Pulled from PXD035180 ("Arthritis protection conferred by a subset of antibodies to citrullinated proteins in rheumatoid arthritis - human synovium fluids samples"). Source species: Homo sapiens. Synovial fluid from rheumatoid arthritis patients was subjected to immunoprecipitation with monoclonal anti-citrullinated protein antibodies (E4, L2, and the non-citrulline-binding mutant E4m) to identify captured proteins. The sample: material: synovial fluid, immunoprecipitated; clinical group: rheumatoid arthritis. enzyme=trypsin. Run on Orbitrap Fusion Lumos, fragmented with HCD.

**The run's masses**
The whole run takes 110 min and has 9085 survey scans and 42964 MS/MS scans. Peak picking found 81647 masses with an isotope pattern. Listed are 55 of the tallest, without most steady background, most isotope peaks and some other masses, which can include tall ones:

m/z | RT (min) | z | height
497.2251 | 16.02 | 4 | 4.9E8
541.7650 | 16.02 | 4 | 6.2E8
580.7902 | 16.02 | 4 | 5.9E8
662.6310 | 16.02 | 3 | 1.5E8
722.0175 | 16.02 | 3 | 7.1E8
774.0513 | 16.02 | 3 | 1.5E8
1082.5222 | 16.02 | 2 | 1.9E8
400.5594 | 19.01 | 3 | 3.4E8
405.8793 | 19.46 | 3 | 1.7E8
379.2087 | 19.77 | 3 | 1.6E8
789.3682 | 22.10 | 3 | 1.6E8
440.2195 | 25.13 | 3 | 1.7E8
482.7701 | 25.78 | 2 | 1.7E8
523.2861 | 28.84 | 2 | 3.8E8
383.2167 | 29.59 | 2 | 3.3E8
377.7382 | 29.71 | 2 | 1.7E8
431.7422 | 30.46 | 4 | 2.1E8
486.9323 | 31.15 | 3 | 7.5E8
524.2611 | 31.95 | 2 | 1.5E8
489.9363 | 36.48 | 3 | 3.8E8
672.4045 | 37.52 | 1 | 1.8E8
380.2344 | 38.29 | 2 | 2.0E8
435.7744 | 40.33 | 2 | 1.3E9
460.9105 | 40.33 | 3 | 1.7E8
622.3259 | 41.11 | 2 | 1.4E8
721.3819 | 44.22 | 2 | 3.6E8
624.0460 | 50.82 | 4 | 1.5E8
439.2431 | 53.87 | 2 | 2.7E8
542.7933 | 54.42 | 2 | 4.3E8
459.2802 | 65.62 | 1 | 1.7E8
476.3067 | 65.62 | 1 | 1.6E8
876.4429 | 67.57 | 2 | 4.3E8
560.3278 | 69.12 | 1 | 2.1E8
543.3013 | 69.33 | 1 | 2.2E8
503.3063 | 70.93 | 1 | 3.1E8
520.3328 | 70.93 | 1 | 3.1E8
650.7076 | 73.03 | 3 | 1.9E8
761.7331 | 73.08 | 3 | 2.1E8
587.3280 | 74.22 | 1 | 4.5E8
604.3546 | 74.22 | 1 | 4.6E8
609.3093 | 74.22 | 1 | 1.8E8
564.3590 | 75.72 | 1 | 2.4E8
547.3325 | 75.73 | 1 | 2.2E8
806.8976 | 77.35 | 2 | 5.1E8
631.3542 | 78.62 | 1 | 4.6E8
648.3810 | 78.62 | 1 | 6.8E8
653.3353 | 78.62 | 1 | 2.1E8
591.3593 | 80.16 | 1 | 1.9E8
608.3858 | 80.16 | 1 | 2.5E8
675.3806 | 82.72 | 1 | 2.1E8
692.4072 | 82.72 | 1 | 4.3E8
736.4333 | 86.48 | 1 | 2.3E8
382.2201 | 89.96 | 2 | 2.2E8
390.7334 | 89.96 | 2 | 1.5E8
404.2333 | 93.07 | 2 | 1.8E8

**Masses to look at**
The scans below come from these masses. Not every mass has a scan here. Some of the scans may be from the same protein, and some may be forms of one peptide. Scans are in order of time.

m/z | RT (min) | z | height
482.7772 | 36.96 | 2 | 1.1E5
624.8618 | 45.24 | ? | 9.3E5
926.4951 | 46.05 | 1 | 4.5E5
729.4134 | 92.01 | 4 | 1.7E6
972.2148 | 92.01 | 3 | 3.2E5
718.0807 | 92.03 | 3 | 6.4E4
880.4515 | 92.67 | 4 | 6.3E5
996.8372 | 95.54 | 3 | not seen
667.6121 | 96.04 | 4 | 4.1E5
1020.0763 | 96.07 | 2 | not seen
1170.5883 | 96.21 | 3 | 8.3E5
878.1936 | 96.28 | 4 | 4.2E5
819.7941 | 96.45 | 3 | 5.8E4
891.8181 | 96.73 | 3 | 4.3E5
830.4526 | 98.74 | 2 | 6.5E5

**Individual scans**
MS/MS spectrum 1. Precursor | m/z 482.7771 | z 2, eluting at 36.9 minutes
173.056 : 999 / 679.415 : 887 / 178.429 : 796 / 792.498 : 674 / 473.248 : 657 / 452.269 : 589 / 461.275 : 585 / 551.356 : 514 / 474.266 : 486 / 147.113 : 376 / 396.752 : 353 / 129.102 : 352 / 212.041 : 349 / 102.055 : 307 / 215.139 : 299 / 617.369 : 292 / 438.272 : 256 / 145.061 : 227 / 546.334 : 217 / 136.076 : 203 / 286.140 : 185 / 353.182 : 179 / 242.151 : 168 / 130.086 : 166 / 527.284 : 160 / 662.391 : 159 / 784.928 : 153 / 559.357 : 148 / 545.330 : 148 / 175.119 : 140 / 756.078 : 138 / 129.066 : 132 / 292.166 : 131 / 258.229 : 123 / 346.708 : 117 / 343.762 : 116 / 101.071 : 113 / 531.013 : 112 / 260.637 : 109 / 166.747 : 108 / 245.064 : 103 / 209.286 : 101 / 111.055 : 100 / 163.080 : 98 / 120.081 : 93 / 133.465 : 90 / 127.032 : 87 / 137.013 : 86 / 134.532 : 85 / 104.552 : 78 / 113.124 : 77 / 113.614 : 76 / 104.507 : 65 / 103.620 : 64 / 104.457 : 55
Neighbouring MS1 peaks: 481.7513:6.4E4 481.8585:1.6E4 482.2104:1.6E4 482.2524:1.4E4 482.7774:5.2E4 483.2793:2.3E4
Likeliest peptide: (carb)-EIQIYKK
Probability: 90%
Peak identities:
| m/z | ion |
|---|---|
| 173.056 | b1 |
| 679.415 | y5 |
| 792.498 | y6 |
| 551.356 | y4 |
| 474.266 | p-NH3²⁺ |
| 147.113 | y1 |
| 396.752 | y6²⁺ |
| 129.102 | y1-H2O |
| 102.055 | Imm-E |
| 438.272 | y3 |
| 145.061 | a1 |
| 136.076 | Imm-Y |
| 286.140 | b2 |
| 242.151 | internal IQ |
| 130.086 | y1-NH3 |
| 527.284 | b4 |
| 662.391 | y5-NH3 |
| 292.166 | internal YK |
| 101.071 | Imm-Q |

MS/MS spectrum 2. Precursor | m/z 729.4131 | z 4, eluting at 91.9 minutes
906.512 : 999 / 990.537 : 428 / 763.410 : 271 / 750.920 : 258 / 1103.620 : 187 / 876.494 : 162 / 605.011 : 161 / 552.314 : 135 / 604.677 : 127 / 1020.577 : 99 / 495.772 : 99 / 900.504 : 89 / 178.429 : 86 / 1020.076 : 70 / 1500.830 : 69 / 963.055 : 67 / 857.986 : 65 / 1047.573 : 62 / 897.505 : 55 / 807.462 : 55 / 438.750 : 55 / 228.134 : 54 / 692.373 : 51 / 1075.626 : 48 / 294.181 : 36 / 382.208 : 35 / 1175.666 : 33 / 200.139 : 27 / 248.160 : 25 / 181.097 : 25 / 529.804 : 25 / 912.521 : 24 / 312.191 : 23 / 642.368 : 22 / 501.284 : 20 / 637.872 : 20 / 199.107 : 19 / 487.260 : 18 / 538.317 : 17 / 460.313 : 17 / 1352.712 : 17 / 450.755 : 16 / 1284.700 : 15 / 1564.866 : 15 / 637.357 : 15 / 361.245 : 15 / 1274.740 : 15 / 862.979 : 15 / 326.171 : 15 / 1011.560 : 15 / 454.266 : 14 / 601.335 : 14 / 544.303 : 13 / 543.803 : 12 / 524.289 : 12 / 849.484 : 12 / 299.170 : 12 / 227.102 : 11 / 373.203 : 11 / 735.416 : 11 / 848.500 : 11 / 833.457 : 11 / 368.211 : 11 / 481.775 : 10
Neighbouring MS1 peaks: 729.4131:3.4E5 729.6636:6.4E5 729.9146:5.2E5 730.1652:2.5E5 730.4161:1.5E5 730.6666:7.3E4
Likeliest peptide: LRTSSFALNLPTLPEVKFPEVDVLTK
Probability: 99%
Peak identities:
| m/z | ion |
|---|---|
| 906.512 | y16²⁺ |
| 990.537 | b9 |
| 763.410 | b7 |
| 750.920 | y13²⁺ |
| 1103.620 | b10 |
| 876.494 | b8 |
| 605.011 | y16³⁺ iso1 |
| 552.314 | b10²⁺ |
| 604.677 | y16³⁺ |
| 1020.577 | y18²⁺ iso1 |
| 495.772 | b9²⁺ |
| 900.504 | y8 |
| 1020.076 | y18²⁺ |
| 1500.830 | y13 |
| 963.055 | y17²⁺ |
| 857.986 | y15²⁺ |
| 1047.573 | y9 |
| 897.505 | y16-H2O²⁺ |
| 807.462 | y14²⁺ |
| 438.750 | b8²⁺ |
| 228.134 | internal LN |
| 692.373 | b6 |
| 1075.626 | a10 |
| 294.181 | internal LPT-H2O |
| 382.208 | b7²⁺ |
| 1175.666 | y10 |
| 200.139 | internal LN-CO |
| 248.160 | y2 |
| 181.097 | internal PT-H2O |
| 312.191 | internal LPT |
| 642.368 | y17³⁺ |
| 637.872 | y11²⁺ |
| 199.107 | internal PT |
| 487.260 | b9-NH3²⁺ |
| 460.313 | y4 |
| 450.755 | y8²⁺ |
| 1284.700 | b12-NH3 |
| 637.357 | internal PTLPEV |
| 361.245 | y3 |
| 1274.740 | y11 |
| 326.171 | internal PEV |
| 1011.560 | y18-NH3²⁺ |
| 454.266 | internal PEVK |
| 601.335 | internal PEVKF |
| 544.303 | b10-NH3²⁺ iso1 |
| 543.803 | b10-NH3²⁺ |
| 524.289 | y9²⁺ |
| 299.170 | internal ALN |
| 227.102 | internal PE |
| 373.203 | b7-H2O²⁺ |
| 735.416 | a7 |
| 848.500 | a8 |

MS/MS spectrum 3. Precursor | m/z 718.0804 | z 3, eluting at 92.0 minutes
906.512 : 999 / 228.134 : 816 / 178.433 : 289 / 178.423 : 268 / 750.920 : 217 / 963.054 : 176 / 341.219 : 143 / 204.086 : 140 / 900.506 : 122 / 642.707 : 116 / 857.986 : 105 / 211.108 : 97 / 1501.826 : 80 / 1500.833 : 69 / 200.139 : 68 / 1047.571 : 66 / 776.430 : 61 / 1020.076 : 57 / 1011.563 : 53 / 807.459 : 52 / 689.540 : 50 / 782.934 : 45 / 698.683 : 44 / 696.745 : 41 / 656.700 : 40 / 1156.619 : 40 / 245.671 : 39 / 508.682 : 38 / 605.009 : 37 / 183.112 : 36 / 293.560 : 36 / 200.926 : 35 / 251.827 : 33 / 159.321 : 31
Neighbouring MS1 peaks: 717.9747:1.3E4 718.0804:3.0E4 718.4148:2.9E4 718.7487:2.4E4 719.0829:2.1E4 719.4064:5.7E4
Compared with scan 2, this peptide measures about 762.40 Da lighter. The two peak together, so the shorter may have broken off the longer in the ion source. Shared peaks include scan 2's y9, y13, y13²⁺, y14²⁺, y15²⁺, y16²⁺, y17²⁺ and y18²⁺. Moved by the same mass: scan 2's b9 to 228.134 (b2 here), b10 to 341.219 (b3 here).
Likeliest peptide: LNLPTLPEVKFPEVDVLTK
Probability: 90%
Peak identities:
| m/z | ion |
|---|---|
| 906.512 | y16²⁺ |
| 228.134 | b2 |
| 750.920 | y13²⁺ |
| 963.054 | y17²⁺ |
| 341.219 | b3 |
| 900.506 | y8 |
| 857.986 | y15²⁺ |
| 211.108 | b2-NH3 |
| 1501.826 | y13 iso1 |
| 1500.833 | y13 |
| 200.139 | a2 |
| 1047.571 | y9 |
| 1020.076 | y18²⁺ |
| 1011.563 | y18-NH3²⁺ |
| 807.459 | y14²⁺ |

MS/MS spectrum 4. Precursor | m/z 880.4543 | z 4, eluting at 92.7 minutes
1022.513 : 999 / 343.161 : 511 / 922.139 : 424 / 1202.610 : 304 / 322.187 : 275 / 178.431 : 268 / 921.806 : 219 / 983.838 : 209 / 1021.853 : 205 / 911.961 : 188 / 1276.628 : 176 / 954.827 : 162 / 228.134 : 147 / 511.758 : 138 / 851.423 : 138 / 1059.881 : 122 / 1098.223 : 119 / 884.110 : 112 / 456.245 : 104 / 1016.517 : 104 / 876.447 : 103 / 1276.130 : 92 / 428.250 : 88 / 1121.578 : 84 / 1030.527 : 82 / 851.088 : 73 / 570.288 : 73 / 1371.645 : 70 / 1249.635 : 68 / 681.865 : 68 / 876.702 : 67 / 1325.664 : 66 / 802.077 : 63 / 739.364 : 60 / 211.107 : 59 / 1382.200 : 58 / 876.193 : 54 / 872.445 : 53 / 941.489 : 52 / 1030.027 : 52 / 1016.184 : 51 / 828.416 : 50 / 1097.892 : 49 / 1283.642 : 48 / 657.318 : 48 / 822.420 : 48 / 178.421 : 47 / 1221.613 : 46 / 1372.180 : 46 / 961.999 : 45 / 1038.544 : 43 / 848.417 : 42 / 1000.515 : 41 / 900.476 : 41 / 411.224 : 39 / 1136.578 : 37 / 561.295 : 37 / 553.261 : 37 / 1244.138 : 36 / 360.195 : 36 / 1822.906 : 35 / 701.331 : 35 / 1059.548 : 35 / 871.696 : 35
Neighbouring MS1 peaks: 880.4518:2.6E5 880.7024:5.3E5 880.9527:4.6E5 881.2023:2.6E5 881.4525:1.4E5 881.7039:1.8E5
Likeliest peptide: LNDLNSVLVM(ox)PTFHVPFTDLQVPSC(cam)KLDFR
Probability: 99%
Peak identities:
| m/z | ion |
|---|---|
| 1022.513 | y8 |
| 343.161 | b3 |
| 922.139 | y23³⁺ iso1 |
| 1202.610 | y20²⁺ |
| 322.187 | y2 |
| 921.806 | y23³⁺ |
| 983.838 | y25³⁺ |
| 1021.853 | y26³⁺ |
| 911.961 | y15²⁺ |
| 1276.628 | y21²⁺ iso1 |
| 954.827 | y24³⁺ |
| 228.134 | b2 |
| 511.758 | y8²⁺ |
| 851.423 | y21³⁺ iso1 |
| 1059.881 | y27³⁺ iso1 |
| 1098.223 | y28³⁺ iso1 |
| 884.110 | y22³⁺ |
| 456.245 | b4 |
| 876.447 | p-NH3⁴⁺ iso1 |
| 1276.130 | y21²⁺ |
| 428.250 | a4 |
| 1121.578 | y9 |
| 1030.527 | y17²⁺ iso1 |
| 851.088 | y21³⁺ |
| 570.288 | b5 |
| 1249.635 | y10 |
| 681.865 | y11²⁺ |
| 876.702 | p-NH3⁴⁺ iso2 |
| 1325.664 | y22²⁺ |
| 802.077 | y20³⁺ |
| 211.107 | b2-NH3 |
| 1382.200 | y23²⁺ |
| 876.193 | p-NH3⁴⁺ |
| 1030.027 | y17²⁺ |
| 1097.892 | y28³⁺ |
| 657.318 | b6 |
| 961.999 | b17-H2O²⁺ |
| 561.295 | y9²⁺ |
| 553.261 | b5-NH3 |
| 360.195 | internal LVM(ox) |
| 1822.906 | y15 |
| 701.331 | internal PSC(cam)KLD |
| 1059.548 | y27³⁺ |

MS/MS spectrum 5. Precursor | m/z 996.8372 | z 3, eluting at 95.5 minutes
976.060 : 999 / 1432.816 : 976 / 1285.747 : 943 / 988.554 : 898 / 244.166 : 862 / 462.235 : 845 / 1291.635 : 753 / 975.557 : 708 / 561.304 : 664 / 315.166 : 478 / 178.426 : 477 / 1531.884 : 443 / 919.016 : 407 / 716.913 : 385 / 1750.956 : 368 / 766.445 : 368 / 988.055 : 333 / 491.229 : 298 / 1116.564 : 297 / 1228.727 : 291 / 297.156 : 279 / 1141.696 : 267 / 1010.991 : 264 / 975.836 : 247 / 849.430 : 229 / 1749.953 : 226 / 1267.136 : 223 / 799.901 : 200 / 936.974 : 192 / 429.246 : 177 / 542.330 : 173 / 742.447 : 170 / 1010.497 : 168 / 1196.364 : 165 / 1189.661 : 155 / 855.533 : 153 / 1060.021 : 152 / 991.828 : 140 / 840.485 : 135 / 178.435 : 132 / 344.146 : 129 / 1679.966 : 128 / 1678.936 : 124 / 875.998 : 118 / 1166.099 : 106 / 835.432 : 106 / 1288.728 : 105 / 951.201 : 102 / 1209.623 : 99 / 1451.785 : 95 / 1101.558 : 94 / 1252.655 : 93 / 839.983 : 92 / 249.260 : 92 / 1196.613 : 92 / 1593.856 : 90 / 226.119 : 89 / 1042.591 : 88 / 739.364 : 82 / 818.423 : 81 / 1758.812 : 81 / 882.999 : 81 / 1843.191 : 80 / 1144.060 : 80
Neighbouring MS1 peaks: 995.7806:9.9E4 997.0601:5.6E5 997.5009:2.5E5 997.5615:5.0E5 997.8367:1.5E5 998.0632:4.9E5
Likeliest peptide: LN(deam)DLNSVLVM(ox)PTFHVPFTDLQVPSC(cam)K
Probability: 80%
Not ruled out: LNDLN(deam)SVLVM(ox)PTFHVPFTDLQVPSC(cam)K 5%
The doubt is over which residue is modified.
Peak identities for the leading candidate:
| m/z | ion |
|---|---|
| 1291.635 | y11 |
| 491.229 | y4 |
| 1116.564 | b10 |
| 1010.991 | y17²⁺ iso1 |
| 849.430 | b15²⁺ |
| 799.901 | b14²⁺ |
| 936.974 | y16²⁺ |
| 1010.497 | y17²⁺ |
| 1060.021 | y18²⁺ |
| 344.146 | b3 |
| 1166.099 | y20²⁺ |
| 1209.623 | y21²⁺ |
| 739.364 | b7-H2O |

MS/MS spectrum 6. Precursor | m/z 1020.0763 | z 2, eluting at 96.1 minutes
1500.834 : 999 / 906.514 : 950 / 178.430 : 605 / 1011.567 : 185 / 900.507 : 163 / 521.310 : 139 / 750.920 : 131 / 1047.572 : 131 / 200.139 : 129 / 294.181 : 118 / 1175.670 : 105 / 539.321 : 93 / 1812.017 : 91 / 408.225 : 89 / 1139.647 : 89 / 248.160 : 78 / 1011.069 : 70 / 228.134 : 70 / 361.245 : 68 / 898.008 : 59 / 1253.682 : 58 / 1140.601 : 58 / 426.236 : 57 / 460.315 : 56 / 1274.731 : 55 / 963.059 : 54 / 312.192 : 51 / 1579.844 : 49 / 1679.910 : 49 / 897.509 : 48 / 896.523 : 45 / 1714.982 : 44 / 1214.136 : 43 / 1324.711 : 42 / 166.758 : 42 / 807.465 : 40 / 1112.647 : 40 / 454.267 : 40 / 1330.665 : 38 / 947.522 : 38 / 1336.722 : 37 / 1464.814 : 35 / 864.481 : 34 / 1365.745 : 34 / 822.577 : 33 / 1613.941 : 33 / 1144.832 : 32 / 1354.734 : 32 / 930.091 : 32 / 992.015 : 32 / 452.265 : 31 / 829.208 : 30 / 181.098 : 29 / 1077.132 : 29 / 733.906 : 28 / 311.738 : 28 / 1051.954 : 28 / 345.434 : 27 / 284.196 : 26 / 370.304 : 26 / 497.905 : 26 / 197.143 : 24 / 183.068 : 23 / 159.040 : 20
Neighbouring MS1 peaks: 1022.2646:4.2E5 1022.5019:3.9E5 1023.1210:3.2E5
Compared with scan 3, this peptide measures about 113.08 Da lighter. Recurring here: scan 3's y8, y9, y13, y13²⁺, y14²⁺, y16²⁺ and y17²⁺. Moved by the same mass: scan 3's b3 to 228.134 (b2 here).
Likeliest peptide: NLPTLPEVKFPEVDVLTK
Probability: 99%
Peak identities:
| m/z | ion |
|---|---|
| 1500.834 | y13 |
| 906.514 | y16²⁺ |
| 1011.567 | p-NH3²⁺ |
| 900.507 | y8 |
| 521.310 | b5-H2O |
| 750.920 | y13²⁺ |
| 1047.572 | y9 |
| 200.139 | a2 |
| 294.181 | internal LPT-H2O |
| 1175.670 | y10 |
| 539.321 | b5 |
| 1812.017 | y16 |
| 408.225 | b4-H2O |
| 1139.647 | b10 |
| 248.160 | y2 |
| 1011.069 | p-H2O²⁺ |
| 228.134 | b2 |
| 361.245 | y3 |
| 898.008 | y16-NH3²⁺ |
| 426.236 | b4 |
| 460.315 | y4 |
| 1274.731 | y11 |
| 963.059 | y17²⁺ |
| 312.192 | internal LPT |
| 1579.844 | b14 |
| 897.509 | y16-H2O²⁺ |
| 1714.982 | y15 |
| 807.465 | y14²⁺ |
| 454.267 | internal PEVK |
| 1464.814 | b13 |
| 864.481 | b8 |
| 1365.745 | b12 |

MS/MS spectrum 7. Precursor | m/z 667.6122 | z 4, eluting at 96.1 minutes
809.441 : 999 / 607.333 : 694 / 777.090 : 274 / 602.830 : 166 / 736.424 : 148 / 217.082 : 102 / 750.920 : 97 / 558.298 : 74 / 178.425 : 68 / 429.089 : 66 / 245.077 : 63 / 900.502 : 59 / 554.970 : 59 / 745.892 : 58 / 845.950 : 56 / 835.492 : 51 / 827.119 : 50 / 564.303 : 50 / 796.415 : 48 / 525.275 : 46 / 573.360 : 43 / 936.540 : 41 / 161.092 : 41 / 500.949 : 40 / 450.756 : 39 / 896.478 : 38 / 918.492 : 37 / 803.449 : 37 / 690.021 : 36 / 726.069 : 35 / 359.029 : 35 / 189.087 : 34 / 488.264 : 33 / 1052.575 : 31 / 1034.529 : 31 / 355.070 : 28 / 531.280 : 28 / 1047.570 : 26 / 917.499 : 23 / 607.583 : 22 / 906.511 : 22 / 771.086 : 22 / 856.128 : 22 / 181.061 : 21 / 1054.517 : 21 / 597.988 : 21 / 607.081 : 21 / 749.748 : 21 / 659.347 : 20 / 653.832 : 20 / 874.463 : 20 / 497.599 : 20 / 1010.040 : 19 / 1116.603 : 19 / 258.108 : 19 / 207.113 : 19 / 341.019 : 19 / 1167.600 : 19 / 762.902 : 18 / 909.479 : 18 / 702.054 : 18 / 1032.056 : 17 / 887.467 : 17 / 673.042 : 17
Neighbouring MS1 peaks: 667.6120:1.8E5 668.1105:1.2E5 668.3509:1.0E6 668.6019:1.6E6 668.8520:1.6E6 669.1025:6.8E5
Likeliest peptide: unidentified

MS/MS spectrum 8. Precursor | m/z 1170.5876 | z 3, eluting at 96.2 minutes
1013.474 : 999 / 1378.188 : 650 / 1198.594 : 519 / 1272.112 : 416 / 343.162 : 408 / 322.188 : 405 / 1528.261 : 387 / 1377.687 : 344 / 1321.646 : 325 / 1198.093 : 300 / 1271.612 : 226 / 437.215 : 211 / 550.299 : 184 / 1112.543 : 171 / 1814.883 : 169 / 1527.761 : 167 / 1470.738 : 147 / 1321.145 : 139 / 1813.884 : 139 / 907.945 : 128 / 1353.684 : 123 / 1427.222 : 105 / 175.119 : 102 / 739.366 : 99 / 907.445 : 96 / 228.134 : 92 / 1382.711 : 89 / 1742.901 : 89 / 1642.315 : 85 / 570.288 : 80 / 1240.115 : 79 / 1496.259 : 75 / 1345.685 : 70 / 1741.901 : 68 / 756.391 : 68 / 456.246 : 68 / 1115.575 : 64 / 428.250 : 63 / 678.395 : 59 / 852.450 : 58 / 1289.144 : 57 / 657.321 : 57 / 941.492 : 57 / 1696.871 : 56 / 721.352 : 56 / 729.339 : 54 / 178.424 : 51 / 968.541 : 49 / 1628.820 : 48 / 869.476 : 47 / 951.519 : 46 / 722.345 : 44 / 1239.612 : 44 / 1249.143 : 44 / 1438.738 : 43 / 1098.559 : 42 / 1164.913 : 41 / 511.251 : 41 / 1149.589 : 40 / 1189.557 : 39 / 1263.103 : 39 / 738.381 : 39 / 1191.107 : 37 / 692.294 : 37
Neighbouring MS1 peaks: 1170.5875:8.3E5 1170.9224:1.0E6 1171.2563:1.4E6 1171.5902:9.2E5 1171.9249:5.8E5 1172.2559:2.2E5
Compared with scan 4, this peptide measures about 9.05 Da lighter. Recurring here: that scan's b2, b3, b4, b5, b6 and y2. Moved by the same mass, divided by the ion's charge: that scan's y8 to 1013.474, y9 to 1112.543, y15 to 1813.884, y15²⁺ to 907.445, y20²⁺ to 1198.093.
Likeliest peptide: LNDLNSVLVM(ox)PTFHVPFTDLQVPSC(triox)KLDFR
Probability: 85%
Peak identities:
| m/z | ion |
|---|---|
| 1013.474 | y8 |
| 1378.188 | y23²⁺ iso1 |
| 1198.594 | y20²⁺ iso1 |
| 1272.112 | y21²⁺ iso1 |
| 343.162 | b3 |
| 322.188 | y2 |
| 1528.261 | b27-H2O²⁺ |
| 1377.687 | y23²⁺ |
| 1321.646 | y22²⁺ iso1 |
| 1198.093 | y20²⁺ |
| 1271.612 | y21²⁺ |
| 437.215 | y3 |
| 550.299 | y4 |
| 1112.543 | y9 |
| 1814.883 | y15 iso1 |
| 1527.761 | y26²⁺ |
| 1470.738 | y25²⁺ |
| 1321.145 | y22²⁺ |
| 1813.884 | y15 |
| 907.945 | y15²⁺ iso1 |
| 1353.684 | y11 |
| 1427.222 | y24²⁺ |
| 175.119 | y1 |
| 739.366 | b7-NH3 |
| 907.445 | y15²⁺ |
| 228.134 | b2 |
| 570.288 | b5 |
| 1240.115 | y21-CH4SO²⁺ iso1 |
| 1345.685 | y23-CH4SO²⁺ |
| 756.391 | b7 |
| 456.246 | b4 |
| 1115.575 | b10 |
| 428.250 | a4 |
| 678.395 | y5 |
| 852.450 | b8-NH3 |
| 1289.144 | y22-CH4SO²⁺ |
| 657.321 | b6 |
| 1696.871 | b15 |
| 968.541 | b9 |
| 869.476 | b8 |
| 951.519 | b9-NH3 |
| 1239.612 | y21-CH4SO²⁺ |
| 1249.143 | b22²⁺ |
| 1438.738 | y25-CH4SO²⁺ |
| 1098.559 | b10-NH3 |
| 1164.913 | p-NH3³⁺ |
| 1263.103 | y21-NH3²⁺ |
| 738.381 | b7-H2O |
| 1191.107 | b21-NH3²⁺ |
| 692.294 | internal PSC(triox)KLD |

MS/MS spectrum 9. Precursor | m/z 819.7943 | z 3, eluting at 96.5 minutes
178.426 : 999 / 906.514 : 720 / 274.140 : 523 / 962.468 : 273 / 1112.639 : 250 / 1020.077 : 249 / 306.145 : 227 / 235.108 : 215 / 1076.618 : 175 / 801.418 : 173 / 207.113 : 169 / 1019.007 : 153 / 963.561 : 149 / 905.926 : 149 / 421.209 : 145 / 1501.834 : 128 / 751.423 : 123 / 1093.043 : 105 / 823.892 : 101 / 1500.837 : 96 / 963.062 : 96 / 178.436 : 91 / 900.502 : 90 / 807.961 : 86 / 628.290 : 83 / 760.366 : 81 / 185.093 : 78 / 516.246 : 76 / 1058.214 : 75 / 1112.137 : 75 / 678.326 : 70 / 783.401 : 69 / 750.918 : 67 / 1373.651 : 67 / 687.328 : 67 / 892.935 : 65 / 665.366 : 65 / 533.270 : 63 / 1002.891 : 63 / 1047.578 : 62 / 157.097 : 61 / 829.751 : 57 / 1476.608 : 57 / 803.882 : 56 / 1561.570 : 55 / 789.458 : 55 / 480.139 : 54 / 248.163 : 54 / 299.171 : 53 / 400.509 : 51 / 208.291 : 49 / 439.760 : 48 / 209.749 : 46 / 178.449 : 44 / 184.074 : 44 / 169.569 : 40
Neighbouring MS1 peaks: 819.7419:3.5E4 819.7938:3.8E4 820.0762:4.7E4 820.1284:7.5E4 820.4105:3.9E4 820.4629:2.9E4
Against scan 3, this peptide measures about 305.14 Da heavier. Recurring here: scan 3's y8, y9, y13, y13²⁺, y16²⁺, y17²⁺ and y18²⁺. Moved by the same mass: scan 3's b2 to 533.270 (b5 here).
Likeliest peptide: SFALNLPTLPEVKFPEVDVLTK
Probability: 90%
Peak identities:
| m/z | ion |
|---|---|
| 906.514 | y16²⁺ |
| 1020.077 | y18²⁺ |
| 306.145 | b3 |
| 235.108 | b2 |
| 1076.618 | y19²⁺ |
| 207.113 | a2 |
| 963.561 | y17²⁺ iso1 |
| 1501.834 | y13 iso1 |
| 1500.837 | y13 |
| 963.062 | y17²⁺ |
| 900.502 | y8 |
| 516.246 | b5-NH3 |
| 1112.137 | y20²⁺ |
| 750.918 | y13²⁺ |
| 533.270 | b5 |
| 1047.578 | y9 |
| 248.163 | y2 |
| 299.171 | internal ALN |

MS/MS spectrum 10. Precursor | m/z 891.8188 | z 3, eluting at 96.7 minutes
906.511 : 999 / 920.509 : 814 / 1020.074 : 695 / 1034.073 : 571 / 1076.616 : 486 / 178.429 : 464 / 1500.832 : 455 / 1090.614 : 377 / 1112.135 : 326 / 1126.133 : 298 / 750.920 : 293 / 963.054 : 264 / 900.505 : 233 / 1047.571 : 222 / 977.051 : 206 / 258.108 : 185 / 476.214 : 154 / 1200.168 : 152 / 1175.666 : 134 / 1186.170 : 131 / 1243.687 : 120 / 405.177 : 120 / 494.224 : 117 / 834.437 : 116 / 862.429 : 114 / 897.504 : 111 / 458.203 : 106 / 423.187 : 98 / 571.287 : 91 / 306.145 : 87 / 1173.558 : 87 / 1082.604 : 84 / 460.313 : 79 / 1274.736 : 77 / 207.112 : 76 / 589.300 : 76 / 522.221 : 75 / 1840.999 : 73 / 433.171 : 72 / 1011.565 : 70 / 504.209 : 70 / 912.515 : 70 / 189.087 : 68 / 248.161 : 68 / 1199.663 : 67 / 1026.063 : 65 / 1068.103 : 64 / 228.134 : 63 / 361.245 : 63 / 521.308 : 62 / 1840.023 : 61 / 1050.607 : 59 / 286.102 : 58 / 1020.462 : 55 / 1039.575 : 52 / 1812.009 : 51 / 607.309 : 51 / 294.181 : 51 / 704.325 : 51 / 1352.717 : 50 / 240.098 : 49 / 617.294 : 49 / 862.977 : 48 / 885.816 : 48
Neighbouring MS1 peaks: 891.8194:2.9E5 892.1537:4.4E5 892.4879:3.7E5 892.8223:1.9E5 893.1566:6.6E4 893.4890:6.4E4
Relative to scan 9, this peptide measures about 216.07 Da heavier. Shared peaks include that scan's y2, y8, y9, y13 and y13²⁺.
Likeliest peptide: TSSFALNLPT(fo)LPEVKFPEVDVLTK
Probability: 85%
Peak identities:
| m/z | ion |
|---|---|
| 920.509 | y16²⁺ |
| 1034.073 | y18²⁺ |
| 1500.832 | y13 |
| 1090.614 | y19²⁺ |
| 1126.133 | y20²⁺ |
| 750.920 | y13²⁺ |
| 900.505 | y8 |
| 1047.571 | y9 |
| 977.051 | y17²⁺ |
| 258.108 | b3-H2O |
| 476.214 | b5-H2O |
| 1200.168 | y21²⁺ iso1 |
| 1175.666 | y10 |
| 405.177 | b4-H2O |
| 494.224 | b5 |
| 834.437 | b8 |
| 423.187 | b4 |
| 306.145 | internal SFA |
| 460.313 | y4 |
| 1274.736 | y11 |
| 589.300 | b6-H2O |
| 189.087 | b2 |
| 248.161 | y2 |
| 1199.663 | y21²⁺ |
| 228.134 | internal LN |
| 361.245 | y3 |
| 1840.023 | y16 |
| 607.309 | b6 |
| 704.325 | b7-NH3 |
| 862.977 | y15-H2O²⁺ |
| 885.816 | p-H2O³⁺ |

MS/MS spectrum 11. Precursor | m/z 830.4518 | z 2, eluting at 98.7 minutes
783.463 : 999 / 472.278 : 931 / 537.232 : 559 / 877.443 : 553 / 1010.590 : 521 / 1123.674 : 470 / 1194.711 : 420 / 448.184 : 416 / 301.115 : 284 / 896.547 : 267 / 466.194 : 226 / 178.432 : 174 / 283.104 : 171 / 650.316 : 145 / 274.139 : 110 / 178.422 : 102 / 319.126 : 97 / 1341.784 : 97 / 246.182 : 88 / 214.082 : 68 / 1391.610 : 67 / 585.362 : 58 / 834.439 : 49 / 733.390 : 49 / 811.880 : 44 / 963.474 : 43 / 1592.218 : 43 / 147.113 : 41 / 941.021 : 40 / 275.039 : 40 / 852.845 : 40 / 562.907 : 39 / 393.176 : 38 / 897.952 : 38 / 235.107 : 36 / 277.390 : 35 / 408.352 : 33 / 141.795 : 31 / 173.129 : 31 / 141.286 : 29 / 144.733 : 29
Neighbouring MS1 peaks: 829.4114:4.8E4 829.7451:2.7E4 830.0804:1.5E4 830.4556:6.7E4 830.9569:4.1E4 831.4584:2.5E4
Likeliest peptide: (carb)-TSSFALNLPTLPEVK
Probability: 90%
Peak identities:
| m/z | ion |
|---|---|
| 783.463 | y7 |
| 472.278 | y4 |
| 537.232 | b5 |
| 877.443 | b8 |
| 1010.590 | y9 |
| 1123.674 | y10 |
| 1194.711 | y11 |
| 448.184 | b4-H2O |
| 301.115 | b3-H2O |
| 896.547 | y8 |
| 466.194 | b4 |
| 650.316 | b6 |
| 319.126 | b3 |
| 1341.784 | y12 |
| 246.182 | y2 |
| 214.082 | b2-H2O |
| 585.362 | y5 |
| 147.113 | y1 |
| 393.176 | internal SSFA |
| 235.107 | internal SF |

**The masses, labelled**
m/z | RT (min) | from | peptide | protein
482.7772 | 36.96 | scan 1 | (carb)-EIQIYKK | APOB
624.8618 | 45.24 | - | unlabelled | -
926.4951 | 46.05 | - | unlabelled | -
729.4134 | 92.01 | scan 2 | LRTSSFALNLPTLPEVKFPEVDVLTK | APOB
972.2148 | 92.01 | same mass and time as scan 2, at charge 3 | LRTSSFALNLPTLPEVKFPEVDVLTK | APOB
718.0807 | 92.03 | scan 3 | LNLPTLPEVKFPEVDVLTK | APOB
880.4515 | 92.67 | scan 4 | LNDLNSVLVM(ox)PTFHVPFTDLQVPSC(cam)KLDFR | APOB
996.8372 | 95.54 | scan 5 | LN(deam)DLNSVLVM(ox)PTFHVPFTDLQVPSC(cam)K (site uncertain) | APOB
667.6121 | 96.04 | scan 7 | unlabelled | -
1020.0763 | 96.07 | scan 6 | NLPTLPEVKFPEVDVLTK | APOB
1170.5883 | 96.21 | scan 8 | LNDLNSVLVM(ox)PTFHVPFTDLQVPSC(triox)KLDFR | APOB
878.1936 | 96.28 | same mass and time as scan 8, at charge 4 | LNDLNSVLVM(ox)PTFHVPFTDLQVPSC(triox)KLDFR | APOB
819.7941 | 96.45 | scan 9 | SFALNLPTLPEVKFPEVDVLTK | APOB
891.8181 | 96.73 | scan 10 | TSSFALNLPT(fo)LPEVKFPEVDVLTK | APOB
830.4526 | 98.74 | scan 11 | (carb)-TSSFALNLPTLPEVK | APOB

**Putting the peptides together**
- Scans 1, 2, 3, 4, 5, 6, 8, 9, 10 and 11: 9 peptides of Apolipoprotein B-100 (APOB, P04114). These scans cover residues 3737-3799 of its 4563 residues.